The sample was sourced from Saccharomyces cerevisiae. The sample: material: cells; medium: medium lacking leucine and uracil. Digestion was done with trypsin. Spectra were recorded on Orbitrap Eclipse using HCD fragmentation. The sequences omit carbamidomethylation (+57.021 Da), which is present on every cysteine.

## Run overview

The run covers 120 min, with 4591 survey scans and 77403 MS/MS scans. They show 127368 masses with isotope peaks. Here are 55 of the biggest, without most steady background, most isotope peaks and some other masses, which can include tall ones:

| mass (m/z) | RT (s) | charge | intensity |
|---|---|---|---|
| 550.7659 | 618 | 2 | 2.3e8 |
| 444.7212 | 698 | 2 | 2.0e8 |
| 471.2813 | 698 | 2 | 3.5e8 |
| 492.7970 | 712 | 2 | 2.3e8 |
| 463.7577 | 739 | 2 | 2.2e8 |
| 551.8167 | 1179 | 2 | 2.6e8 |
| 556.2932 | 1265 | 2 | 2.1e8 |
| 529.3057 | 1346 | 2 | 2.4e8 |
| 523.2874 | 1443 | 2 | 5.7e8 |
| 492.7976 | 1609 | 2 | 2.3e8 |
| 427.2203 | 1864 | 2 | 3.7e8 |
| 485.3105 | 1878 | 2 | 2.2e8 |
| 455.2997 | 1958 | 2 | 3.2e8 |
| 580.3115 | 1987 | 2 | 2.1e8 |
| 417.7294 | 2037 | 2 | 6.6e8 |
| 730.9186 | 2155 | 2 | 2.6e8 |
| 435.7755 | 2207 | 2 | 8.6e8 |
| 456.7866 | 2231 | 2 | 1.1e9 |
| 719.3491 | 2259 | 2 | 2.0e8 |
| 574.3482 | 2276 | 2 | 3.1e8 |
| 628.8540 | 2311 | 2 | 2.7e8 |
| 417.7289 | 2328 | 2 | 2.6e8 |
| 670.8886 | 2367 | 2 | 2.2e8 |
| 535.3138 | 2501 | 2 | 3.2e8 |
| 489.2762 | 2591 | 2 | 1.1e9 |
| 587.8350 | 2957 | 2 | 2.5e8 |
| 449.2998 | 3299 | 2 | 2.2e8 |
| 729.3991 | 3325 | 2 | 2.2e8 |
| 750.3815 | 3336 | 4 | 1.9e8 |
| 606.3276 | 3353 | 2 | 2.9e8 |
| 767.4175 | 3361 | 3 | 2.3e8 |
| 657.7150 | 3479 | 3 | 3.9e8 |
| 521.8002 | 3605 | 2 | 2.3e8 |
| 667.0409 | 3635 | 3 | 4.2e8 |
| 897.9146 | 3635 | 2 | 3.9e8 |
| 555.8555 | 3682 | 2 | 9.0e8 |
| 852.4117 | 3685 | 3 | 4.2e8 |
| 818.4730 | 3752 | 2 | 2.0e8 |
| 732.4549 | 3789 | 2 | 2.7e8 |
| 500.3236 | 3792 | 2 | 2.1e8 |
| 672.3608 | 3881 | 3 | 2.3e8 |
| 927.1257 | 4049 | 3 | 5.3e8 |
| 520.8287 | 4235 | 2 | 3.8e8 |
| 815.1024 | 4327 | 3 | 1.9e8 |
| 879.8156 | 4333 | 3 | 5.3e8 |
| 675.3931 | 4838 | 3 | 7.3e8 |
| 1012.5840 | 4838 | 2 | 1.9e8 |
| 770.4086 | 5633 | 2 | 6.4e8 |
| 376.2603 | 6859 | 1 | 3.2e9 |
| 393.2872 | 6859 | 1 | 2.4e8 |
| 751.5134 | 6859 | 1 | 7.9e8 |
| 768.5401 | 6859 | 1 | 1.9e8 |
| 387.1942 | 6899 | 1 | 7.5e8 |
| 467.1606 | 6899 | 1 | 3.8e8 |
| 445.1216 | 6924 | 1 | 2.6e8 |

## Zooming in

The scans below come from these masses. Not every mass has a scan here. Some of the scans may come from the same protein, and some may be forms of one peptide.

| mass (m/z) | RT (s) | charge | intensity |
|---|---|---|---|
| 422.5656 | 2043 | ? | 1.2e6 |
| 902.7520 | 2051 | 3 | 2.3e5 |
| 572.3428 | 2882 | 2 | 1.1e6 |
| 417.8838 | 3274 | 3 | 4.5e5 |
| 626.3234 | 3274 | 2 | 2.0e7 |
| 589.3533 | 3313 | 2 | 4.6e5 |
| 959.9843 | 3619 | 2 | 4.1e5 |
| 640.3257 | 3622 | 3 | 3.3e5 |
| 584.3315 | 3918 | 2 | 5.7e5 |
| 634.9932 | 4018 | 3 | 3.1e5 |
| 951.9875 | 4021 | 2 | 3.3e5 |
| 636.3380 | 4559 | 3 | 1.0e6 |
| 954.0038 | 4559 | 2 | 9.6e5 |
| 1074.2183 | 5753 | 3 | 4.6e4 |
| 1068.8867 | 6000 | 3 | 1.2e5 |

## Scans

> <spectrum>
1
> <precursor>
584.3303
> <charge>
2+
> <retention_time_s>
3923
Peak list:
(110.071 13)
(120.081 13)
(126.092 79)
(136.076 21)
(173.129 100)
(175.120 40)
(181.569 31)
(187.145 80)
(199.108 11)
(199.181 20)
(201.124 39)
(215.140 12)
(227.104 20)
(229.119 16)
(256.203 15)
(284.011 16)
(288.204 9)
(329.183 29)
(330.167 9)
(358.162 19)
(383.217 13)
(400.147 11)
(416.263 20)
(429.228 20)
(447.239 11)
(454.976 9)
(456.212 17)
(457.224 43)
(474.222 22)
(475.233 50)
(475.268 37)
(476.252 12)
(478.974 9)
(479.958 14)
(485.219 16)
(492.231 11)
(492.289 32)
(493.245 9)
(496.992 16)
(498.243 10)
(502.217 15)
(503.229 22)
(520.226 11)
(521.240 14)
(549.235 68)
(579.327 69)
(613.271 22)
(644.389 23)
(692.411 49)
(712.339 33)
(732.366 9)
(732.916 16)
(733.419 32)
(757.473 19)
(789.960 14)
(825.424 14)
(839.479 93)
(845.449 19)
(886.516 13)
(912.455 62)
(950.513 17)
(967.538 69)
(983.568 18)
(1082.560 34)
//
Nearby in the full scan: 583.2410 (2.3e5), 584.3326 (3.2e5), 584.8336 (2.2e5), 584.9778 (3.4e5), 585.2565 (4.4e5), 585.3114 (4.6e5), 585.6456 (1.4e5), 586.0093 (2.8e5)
Peptide candidates:
#1 SIQFIYQLR, confident, 99%
From: Ubiquitin carboxyl-terminal hydrolase 2 (UBP2, Q01476)
Marked peaks: {"immonium F": 120.081, "immonium Y": 136.076, "a2": 173.129, "y1": 175.120, "b2": 201.124, "y2": 288.204, "b3": 329.183, "y3": 416.263, "b4": 476.252, "y4": 579.327, "y5": 692.411, "y6": 839.479, "y7-NH3": 950.513, "y7": 967.538}

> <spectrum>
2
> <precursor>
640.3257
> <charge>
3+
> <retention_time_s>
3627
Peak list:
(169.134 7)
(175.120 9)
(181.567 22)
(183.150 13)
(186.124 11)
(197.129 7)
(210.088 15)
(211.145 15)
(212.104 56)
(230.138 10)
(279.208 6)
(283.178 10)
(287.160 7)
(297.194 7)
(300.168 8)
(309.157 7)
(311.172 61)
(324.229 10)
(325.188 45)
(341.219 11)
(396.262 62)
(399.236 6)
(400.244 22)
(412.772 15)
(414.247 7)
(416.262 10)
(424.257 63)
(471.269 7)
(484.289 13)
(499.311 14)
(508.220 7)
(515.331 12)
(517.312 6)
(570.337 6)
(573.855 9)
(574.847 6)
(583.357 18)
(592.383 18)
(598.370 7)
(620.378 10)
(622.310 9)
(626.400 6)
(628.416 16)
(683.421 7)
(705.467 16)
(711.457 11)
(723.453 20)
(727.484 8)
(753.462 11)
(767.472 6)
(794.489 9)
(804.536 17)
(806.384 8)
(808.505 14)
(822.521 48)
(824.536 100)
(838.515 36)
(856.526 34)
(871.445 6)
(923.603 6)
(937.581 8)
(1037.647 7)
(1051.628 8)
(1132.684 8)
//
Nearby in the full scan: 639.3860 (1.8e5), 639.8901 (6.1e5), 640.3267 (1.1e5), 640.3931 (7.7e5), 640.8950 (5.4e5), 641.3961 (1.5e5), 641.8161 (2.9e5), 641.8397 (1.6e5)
Peptide candidates:
#1 VAK[+42.0106]ISSDQLENALEM[+15.9949]GR, leaning, 80%
#2 [+42.0106]-VAKISSDQLENALEM[+15.9949]GR, doubtful, 5%
From: Ubiquitin carboxyl-terminal hydrolase 2 (UBP2, Q01476)
Marked peaks for the leading candidate: {"y1": 175.120, "b3": 341.219, "y4": 508.220, "y7": 806.384}

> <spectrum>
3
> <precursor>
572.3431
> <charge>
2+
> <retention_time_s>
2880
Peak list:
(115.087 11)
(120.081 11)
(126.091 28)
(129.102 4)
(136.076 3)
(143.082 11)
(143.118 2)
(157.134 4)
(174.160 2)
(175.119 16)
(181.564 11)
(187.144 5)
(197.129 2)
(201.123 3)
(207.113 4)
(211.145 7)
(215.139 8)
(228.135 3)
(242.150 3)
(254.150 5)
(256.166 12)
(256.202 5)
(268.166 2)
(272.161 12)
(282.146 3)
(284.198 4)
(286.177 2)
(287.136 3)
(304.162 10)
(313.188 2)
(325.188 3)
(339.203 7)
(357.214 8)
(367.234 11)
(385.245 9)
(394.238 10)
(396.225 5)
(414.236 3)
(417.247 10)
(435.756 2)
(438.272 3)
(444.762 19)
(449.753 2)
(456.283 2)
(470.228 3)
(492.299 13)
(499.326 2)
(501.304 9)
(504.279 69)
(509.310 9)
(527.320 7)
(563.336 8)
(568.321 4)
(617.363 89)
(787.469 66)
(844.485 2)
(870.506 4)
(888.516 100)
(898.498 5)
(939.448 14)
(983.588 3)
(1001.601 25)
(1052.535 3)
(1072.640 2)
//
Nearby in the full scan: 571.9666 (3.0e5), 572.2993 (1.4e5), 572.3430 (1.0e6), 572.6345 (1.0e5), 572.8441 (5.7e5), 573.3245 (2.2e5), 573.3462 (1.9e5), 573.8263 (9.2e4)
Peptide candidates:
#1 AALTK[+42.0106]ISIER, confident, 99%
From: Ubiquitin carboxyl-terminal hydrolase 2 (UBP2, Q01476)
Marked peaks: {"a2": 115.087, "immonium K(ac)-NH3": 126.091, "b2": 143.082, "immonium K(ac)": 143.118, "y1": 175.119, "LT-CO internal": 187.144, "LT-H2O internal": 197.129, "IS internal": 201.123, "LT internal": 215.139, "TK[+42.0106]-H2O internal": 254.150, "b3": 256.166, "K[+42.0106]I-CO internal": 256.202, "ALT-H2O internal": 268.166, "TK[+42.0106] internal": 272.161, "K[+42.0106]I internal": 284.198, "ALT internal": 286.177, "y2-NH3": 287.136, "y2": 304.162, "b4-H2O": 339.203, "b4": 357.214, "LTK[+42.0106]-H2O internal": 367.234, "LTK[+42.0106] internal": 385.245, "y6^2+": 394.238, "y3": 417.247, "y7-H2O^2+": 435.756, "y7^2+": 444.762, "ALTK[+42.0106] internal": 456.283, "y8-H2O^2+": 492.299, "a5": 499.326, "y8^2+": 501.304, "y4": 504.279, "b5-H2O": 509.310, "b5": 527.320, "precursor-H2O^2+": 563.336, "y5": 617.363, "y6": 787.469, "y7-H2O": 870.506, "y7": 888.516, "y8-H2O": 983.588, "y8": 1001.601, "y9": 1072.640}

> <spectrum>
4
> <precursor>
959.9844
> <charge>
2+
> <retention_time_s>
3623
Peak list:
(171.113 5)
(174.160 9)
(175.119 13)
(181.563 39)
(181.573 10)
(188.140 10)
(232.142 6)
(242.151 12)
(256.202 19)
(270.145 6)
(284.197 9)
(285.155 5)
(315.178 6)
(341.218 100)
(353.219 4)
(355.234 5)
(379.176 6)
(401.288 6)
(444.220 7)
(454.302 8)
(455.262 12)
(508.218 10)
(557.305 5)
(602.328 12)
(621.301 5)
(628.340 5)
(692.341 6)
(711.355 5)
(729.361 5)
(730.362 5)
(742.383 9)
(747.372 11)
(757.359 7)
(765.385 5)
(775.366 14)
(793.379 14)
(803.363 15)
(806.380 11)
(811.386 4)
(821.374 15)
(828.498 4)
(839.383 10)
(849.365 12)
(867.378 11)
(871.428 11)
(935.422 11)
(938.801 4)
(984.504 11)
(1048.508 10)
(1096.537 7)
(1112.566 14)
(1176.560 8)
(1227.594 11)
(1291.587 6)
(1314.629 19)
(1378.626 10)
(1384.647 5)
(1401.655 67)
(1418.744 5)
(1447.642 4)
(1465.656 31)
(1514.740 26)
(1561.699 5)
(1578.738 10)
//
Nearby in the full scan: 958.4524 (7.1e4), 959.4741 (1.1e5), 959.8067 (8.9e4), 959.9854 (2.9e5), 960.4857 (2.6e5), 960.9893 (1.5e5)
Peptide candidates:
#1 VAK[+42.0106]ISSDQLENALEM[+15.9949]GR, confident, 98%
From: Ubiquitin carboxyl-terminal hydrolase 2 (UBP2, Q01476)
Marked peaks: {"b2": 171.113, "y1": 175.119, "y2": 232.142, "y3-CH4SO": 315.178, "b3": 341.218, "AK[+42.0106]I internal": 355.234, "y3": 379.176, "y4-CH4SO": 444.220, "b4": 454.302, "y4": 508.218, "y5-CH4SO": 557.305, "y5": 621.301, "y6-CH4SO": 628.340, "y6": 692.341, "y7-CH4SO": 742.383, "y7": 806.380, "y8-CH4SO": 871.428, "y8": 935.422, "y9-CH4SO": 984.504, "y9": 1048.508, "y10-CH4SO": 1112.566, "y10": 1176.560, "y11-CH4SO": 1227.594, "y11": 1291.587, "y12-CH4SO": 1314.629, "y12": 1378.626, "y13-CH4SO": 1401.655, "y13-H2O": 1447.642, "y13": 1465.656, "y14-CH4SO": 1514.740, "y14": 1578.738}

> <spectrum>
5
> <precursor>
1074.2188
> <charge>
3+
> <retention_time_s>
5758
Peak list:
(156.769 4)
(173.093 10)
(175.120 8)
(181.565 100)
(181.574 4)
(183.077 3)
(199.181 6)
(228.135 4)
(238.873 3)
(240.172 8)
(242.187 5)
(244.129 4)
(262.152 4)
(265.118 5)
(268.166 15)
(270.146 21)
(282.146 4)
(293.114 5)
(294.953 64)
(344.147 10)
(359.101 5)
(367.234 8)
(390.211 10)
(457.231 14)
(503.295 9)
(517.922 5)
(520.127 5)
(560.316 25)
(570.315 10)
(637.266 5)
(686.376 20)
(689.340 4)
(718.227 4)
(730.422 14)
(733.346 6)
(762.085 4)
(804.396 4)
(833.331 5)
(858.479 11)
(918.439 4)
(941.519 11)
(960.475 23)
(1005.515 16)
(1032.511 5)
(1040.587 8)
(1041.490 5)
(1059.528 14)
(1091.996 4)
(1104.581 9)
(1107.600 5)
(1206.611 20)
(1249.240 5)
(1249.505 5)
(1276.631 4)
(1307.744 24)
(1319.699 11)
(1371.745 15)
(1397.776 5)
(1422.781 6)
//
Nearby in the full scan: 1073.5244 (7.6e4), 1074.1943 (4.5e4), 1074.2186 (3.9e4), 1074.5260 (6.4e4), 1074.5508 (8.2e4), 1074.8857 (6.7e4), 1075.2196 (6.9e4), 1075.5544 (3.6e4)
Peptide candidates:
#1 LLDDILCDTIFLNSTDPK[+42.0106]VM[+15.9949]QK[+42.0106]GLQSR, tentative, 40%
#2 none of these, tentative, 60%
From: Ubiquitin carboxyl-terminal hydrolase 2 (UBP2, Q01476), if the peptide is right
Marked peaks: {"y1": 175.120, "a2": 199.181, "y2": 262.152, "LDD internal": 344.147, "PK[+42.0106]V internal": 367.234, "y3": 390.211, "b4": 457.231, "y4": 503.295, "y5": 560.316, "b5": 570.315, "y11^2+": 686.376, "y6": 730.422, "y7": 858.479, "y8-CH4SO": 941.519, "y8": 1005.515, "y9-CH4SO": 1040.587, "b9-H2O": 1041.490, "y9": 1104.581, "y11-CH4SO": 1307.744, "y11": 1371.745, "y12-CH4SO": 1422.781}

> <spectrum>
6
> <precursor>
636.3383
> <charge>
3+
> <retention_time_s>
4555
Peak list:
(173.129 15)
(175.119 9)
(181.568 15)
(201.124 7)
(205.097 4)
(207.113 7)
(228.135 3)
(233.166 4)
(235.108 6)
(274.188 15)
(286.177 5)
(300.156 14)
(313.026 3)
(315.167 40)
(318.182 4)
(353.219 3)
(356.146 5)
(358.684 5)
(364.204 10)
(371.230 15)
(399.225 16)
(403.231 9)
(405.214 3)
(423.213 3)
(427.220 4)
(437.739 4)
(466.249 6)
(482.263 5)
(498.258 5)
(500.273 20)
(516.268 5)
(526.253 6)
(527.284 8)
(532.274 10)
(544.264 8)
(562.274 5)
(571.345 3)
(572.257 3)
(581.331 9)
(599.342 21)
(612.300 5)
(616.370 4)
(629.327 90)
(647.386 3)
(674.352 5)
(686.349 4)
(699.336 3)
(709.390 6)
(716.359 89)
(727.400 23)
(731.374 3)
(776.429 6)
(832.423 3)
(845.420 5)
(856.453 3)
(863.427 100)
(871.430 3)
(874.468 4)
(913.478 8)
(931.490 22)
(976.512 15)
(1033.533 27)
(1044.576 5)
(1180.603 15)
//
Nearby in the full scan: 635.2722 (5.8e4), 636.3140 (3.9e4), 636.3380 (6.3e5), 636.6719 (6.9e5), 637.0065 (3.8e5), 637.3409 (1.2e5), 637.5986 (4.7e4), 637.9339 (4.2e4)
Peptide candidates:
#1 TVK[+42.0106]EVQFGLFSPEEVR, fairly confident, 95%
From: DNA-directed RNA polymerase II subunit RPB1 (RPO21, P04050)
Marked peaks: {"a2": 173.129, "y1": 175.119, "b2": 201.124, "FG internal": 205.097, "FS-CO internal": 207.113, "VQ internal": 228.135, "FS internal": 235.108, "y2": 274.188, "K[+42.0106]E internal": 300.156, "y5^2+": 315.167, "FGL internal": 318.182, "b3-H2O": 353.219, "PEE internal": 356.146, "y6^2+": 358.684, "b6^2+": 364.204, "b3": 371.230, "VK[+42.0106]E internal": 399.225, "y3": 403.231, "GLFS internal": 405.214, "y7-H2O^2+": 423.213, "b7^2+": 437.739, "b8^2+": 466.249, "b4-H2O": 482.263, "b4": 500.273, "K[+42.0106]EVQ internal": 527.284, "y4": 532.274, "a5": 571.345, "b5-H2O": 581.331, "b5": 599.342, "y5-NH3": 612.300, "y5": 629.327, "y6-NH3": 699.336, "b6-H2O": 709.390, "y6": 716.359, "b6": 727.400, "y7-H2O": 845.420, "b7-H2O": 856.453, "y7": 863.427, "b7": 874.468, "b8-H2O": 913.478, "b8": 931.490, "y8": 976.512, "y9": 1033.533, "b9": 1044.576, "y10": 1180.603}

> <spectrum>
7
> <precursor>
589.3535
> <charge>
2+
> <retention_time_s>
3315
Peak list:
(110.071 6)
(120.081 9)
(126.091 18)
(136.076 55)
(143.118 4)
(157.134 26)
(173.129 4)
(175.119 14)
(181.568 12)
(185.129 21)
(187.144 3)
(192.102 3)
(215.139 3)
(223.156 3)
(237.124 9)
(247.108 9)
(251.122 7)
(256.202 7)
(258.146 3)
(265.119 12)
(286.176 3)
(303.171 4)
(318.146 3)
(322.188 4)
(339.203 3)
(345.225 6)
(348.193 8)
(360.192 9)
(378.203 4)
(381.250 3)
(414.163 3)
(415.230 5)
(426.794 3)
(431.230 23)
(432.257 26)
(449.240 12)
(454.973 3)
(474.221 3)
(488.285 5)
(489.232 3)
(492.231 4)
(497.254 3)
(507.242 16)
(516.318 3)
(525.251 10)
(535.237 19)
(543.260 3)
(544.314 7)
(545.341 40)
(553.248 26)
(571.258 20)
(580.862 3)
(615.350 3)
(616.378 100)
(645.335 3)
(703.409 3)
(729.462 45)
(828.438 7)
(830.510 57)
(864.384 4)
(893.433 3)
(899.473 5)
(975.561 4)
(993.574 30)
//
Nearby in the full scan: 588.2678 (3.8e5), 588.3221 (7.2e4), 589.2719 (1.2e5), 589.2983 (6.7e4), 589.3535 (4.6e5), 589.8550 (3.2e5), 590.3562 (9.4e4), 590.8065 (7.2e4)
Peptide candidates:
#1 ALYTIAISK[+42.0106]R, confident, 99%
From: Ubiquitin carboxyl-terminal hydrolase 2 (UBP2, Q01476)
Marked peaks: {"immonium K(ac)-NH3": 126.091, "immonium Y": 136.076, "immonium K(ac)": 143.118, "a2": 157.134, "y1": 175.119, "b2": 185.129, "TI-CO internal": 187.144, "TI internal": 215.139, "YT-CO internal": 237.124, "YT-H2O internal": 247.108, "SK[+42.0106] internal": 258.146, "YT internal": 265.119, "TIA internal": 286.176, "y2": 345.225, "b3": 348.193, "LYT-H2O internal": 360.192, "LYT internal": 378.203, "y3-NH3": 415.230, "b4-H2O": 431.230, "y3": 432.257, "b4": 449.240, "y8-H2O^2+": 488.285, "b5-H2O": 544.314, "y4": 545.341, "b6-H2O": 615.350, "y5": 616.378, "y6": 729.462, "y7": 830.510, "y8-H2O": 975.561, "y8": 993.574}

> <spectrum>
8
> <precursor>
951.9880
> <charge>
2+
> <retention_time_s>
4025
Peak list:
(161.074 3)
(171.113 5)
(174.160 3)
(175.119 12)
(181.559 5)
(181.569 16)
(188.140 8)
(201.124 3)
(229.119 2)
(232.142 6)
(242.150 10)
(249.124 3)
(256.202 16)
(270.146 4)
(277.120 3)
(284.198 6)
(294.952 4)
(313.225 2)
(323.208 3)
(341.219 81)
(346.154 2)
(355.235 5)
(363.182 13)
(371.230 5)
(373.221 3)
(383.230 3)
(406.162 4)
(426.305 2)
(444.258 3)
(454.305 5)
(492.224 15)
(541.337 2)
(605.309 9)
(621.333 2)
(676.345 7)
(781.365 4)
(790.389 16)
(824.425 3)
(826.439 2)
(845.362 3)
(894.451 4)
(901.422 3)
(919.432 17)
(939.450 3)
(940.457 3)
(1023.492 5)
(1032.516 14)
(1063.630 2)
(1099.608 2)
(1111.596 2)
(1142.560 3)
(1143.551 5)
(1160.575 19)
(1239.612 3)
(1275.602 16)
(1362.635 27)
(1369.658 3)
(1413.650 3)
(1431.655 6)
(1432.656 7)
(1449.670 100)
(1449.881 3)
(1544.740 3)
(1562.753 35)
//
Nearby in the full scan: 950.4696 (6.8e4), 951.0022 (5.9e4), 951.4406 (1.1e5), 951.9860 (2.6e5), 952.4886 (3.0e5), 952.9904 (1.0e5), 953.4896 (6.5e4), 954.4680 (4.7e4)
Compared with scan 4, the neutral mass is about 15.99 Da lighter. The peaks in common include scan 4's b2, b3, b4, y1 and y2. Shifted by that mass: that scan's y3 to 363.182, y4 to 492.224, y5 to 605.309, y6 to 676.345, y7 to 790.389.
Peptide candidates:
#1 VAK[+42.0106]ISSDQLENALEMGR, confident, 99%
From: Ubiquitin carboxyl-terminal hydrolase 2 (UBP2, Q01476)
Marked peaks: {"b2": 171.113, "y1": 175.119, "IS internal": 201.124, "y2": 232.142, "AK[+42.0106] internal": 242.150, "K[+42.0106]I-CO internal": 256.202, "K[+42.0106]I internal": 284.198, "a3": 313.225, "b3-H2O": 323.208, "b3": 341.219, "y3-NH3": 346.154, "AK[+42.0106]I internal": 355.235, "y3": 363.182, "K[+42.0106]IS internal": 371.230, "a4": 426.305, "b4": 454.305, "y4": 492.224, "b5": 541.337, "y5": 605.309, "y6": 676.345, "y7": 790.389, "y8-H2O": 901.422, "y8": 919.432, "y9": 1032.516, "y10-H2O": 1142.560, "y10-NH3": 1143.551, "y10": 1160.575, "y11": 1275.602, "y12": 1362.635, "y13-H2O": 1431.655, "y13-H2O isotope": 1432.656, "y13": 1449.670, "y14-H2O": 1544.740, "y14": 1562.753}

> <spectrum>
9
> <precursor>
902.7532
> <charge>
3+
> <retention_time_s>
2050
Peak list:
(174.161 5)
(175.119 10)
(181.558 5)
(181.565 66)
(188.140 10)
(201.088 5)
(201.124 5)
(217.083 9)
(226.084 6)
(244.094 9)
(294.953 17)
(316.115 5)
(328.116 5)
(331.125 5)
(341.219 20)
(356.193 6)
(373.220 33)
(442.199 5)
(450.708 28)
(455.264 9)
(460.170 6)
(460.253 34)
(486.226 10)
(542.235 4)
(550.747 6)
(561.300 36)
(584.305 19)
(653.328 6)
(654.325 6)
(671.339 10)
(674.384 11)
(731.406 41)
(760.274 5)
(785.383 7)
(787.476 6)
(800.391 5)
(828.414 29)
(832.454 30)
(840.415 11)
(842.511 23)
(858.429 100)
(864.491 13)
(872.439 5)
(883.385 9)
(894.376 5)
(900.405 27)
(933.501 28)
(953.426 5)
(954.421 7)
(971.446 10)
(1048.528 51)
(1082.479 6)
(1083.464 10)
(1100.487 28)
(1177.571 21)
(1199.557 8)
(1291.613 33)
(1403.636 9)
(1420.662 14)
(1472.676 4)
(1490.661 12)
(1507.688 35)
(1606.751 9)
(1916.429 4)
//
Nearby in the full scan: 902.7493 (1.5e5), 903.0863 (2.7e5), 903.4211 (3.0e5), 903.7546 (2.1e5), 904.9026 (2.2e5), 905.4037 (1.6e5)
Peptide candidates:
#1 K[+42.0106]K[+42.0106]NESNDAEVSENEDTTGLTSPTR, leaning, 75%
#2 [+42.0106]-KK[+42.0106]NESNDAEVSENEDTTGLTSPTR, doubtful, 10%
From: Ubiquitin carboxyl-terminal hydrolase 2 (UBP2, Q01476)
Marked peaks for the leading candidate: {"y1": 175.119, "AE internal": 201.088, "ES internal": 217.083, "NE-H2O internal": 226.084, "NE internal": 244.094, "DAE internal": 316.115, "NES internal": 331.125, "b2": 341.219, "y3-NH3": 356.193, "y3": 373.220, "b7-NH3^2+": 442.199, "b7^2+": 450.708, "b3": 455.264, "SENE internal": 460.170, "y4": 460.253, "b8^2+": 486.226, "b9-NH3^2+": 542.235, "b9^2+": 550.747, "y5": 561.300, "b4": 584.305, "b5-H2O": 653.328, "b5": 671.339, "y6": 674.384, "y7": 731.406, "b6": 785.383, "y8": 832.454, "b7-NH3": 883.385, "b7": 900.405, "y9": 933.501, "b8-H2O": 953.426, "b8-NH3": 954.421, "b8": 971.446, "y10": 1048.528, "b9-H2O": 1082.479, "b9-NH3": 1083.464, "b9": 1100.487, "y11": 1177.571, "b10": 1199.557, "y12": 1291.613, "y13-NH3": 1403.636, "y13": 1420.662, "y14-NH3": 1490.661, "y14": 1507.688, "y15": 1606.751}

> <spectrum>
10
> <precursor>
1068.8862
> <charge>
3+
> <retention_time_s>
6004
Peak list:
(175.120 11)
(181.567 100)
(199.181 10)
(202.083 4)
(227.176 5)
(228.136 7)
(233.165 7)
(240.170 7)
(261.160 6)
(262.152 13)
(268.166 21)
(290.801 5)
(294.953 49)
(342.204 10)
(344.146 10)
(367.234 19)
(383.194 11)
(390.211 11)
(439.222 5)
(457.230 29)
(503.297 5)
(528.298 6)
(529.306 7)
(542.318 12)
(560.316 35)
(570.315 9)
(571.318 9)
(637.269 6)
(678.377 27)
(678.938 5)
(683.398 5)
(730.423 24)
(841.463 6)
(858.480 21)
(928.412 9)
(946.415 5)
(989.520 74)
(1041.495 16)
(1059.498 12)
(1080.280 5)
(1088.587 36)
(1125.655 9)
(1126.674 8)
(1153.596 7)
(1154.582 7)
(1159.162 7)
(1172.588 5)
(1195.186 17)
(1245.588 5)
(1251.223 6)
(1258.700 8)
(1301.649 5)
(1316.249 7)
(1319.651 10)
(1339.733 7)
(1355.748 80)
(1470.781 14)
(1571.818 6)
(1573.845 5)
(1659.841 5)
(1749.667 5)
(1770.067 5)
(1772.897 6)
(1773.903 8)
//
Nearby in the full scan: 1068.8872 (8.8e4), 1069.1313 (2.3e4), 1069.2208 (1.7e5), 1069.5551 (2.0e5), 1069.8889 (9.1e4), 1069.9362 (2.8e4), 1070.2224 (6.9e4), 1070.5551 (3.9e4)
Peptide candidates:
#1 LLDDILCDTIFLNSTDPK[+42.0106]VMQK[+42.0106]GLQSR, fairly confident, 90%
From: Ubiquitin carboxyl-terminal hydrolase 2 (UBP2, Q01476)
Marked peaks: {"y1": 175.120, "a2": 199.181, "NS internal": 202.083, "b2": 227.176, "LN internal": 228.136, "IF-CO internal": 233.165, "PK[+42.0106]-CO internal": 240.170, "IF internal": 261.160, "y2": 262.152, "PK[+42.0106] internal": 268.166, "b3": 342.204, "LDD internal": 344.146, "PK[+42.0106]V internal": 367.234, "DPK[+42.0106] internal": 383.194, "y3": 390.211, "b4-H2O": 439.222, "b4": 457.230, "y4": 503.297, "a5": 542.318, "y5": 560.316, "b5": 570.315, "y11^2+": 678.377, "b6": 683.398, "y6": 730.423, "y7-NH3": 841.463, "y7": 858.480, "y8": 989.520, "b9-H2O": 1041.495, "b9": 1059.498, "y9": 1088.587, "b10-H2O": 1154.582, "b10": 1172.588, "y10": 1258.700, "b11-H2O": 1301.649, "b11": 1319.651, "y11": 1355.748, "y12": 1470.781, "y13": 1571.818, "y15": 1772.897, "y15 isotope": 1773.903}

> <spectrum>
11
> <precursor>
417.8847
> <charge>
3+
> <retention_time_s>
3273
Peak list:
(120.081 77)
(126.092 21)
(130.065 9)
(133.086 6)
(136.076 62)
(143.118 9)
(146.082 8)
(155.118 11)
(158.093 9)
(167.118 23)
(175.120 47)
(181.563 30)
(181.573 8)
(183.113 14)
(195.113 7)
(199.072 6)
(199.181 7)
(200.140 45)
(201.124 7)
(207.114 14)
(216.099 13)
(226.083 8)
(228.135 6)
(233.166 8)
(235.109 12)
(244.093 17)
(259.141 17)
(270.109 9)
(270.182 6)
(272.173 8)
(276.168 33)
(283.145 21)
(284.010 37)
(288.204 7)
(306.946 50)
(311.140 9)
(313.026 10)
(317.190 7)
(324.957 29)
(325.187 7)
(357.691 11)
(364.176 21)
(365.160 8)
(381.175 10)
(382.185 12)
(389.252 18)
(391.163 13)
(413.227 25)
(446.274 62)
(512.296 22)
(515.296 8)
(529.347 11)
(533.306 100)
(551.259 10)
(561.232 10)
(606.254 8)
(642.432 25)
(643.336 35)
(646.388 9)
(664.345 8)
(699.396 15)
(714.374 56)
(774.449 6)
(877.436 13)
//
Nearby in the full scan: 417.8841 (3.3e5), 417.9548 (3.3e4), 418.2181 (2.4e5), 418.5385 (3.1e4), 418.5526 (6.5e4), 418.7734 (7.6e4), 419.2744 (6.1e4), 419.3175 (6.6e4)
Peptide candidates:
#1 NLFYAMVHTR, confident, 99%
From: Ubiquitin carboxyl-terminal hydrolase 2 (UBP2, Q01476)
Marked peaks: {"immonium F": 120.081, "immonium Y": 136.076, "y1-NH3": 158.093, "y1": 175.120, "a2": 200.140, "y3^2+": 207.114, "b2": 228.135, "y2-NH3": 259.141, "y2": 276.168, "y6^2+": 357.691, "y3": 413.227, "y4": 512.296, "y5": 643.336, "y6": 714.374, "y7": 877.436}

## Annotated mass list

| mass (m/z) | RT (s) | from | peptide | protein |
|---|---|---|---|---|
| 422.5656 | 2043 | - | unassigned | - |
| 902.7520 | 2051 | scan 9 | K[+42.0106]K[+42.0106]NESNDAEVSENEDTTGLTSPTR (site uncertain) | UBP2 |
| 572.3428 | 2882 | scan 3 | AALTK[+42.0106]ISIER | UBP2 |
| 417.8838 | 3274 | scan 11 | NLFYAMVHTR | UBP2 |
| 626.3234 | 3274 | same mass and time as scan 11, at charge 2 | NLFYAMVHTR | UBP2 |
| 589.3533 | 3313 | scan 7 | ALYTIAISK[+42.0106]R | UBP2 |
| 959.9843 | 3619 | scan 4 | VAK[+42.0106]ISSDQLENALEM[+15.9949]GR | UBP2 |
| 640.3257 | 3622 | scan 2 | VAK[+42.0106]ISSDQLENALEM[+15.9949]GR (site uncertain) | UBP2 |
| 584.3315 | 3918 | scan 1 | SIQFIYQLR | UBP2 |
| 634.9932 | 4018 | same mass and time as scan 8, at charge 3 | VAK[+42.0106]ISSDQLENALEMGR | UBP2 |
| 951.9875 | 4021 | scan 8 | VAK[+42.0106]ISSDQLENALEMGR | UBP2 |
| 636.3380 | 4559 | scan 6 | TVK[+42.0106]EVQFGLFSPEEVR | RPO21 |
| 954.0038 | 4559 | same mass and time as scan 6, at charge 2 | TVK[+42.0106]EVQFGLFSPEEVR | RPO21 |
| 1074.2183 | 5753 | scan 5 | LLDDILCDTIFLNSTDPK[+42.0106]VM[+15.9949]QK[+42.0106]GLQSR (only a guess) | UBP2, if the peptide is right |
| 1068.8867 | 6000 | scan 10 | LLDDILCDTIFLNSTDPK[+42.0106]VMQK[+42.0106]GLQSR | UBP2 |

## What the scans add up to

- Scans 1, 2, 3, 4, 7, 8, 9, 10 and 11: 7 peptides of Ubiquitin carboxyl-terminal hydrolase 2 (UBP2, Q01476). These scans cover residues 76-102, 624-633, 701-710, 800-818 and 897-937 of its 1272 residues. Scan 5 may belong here too.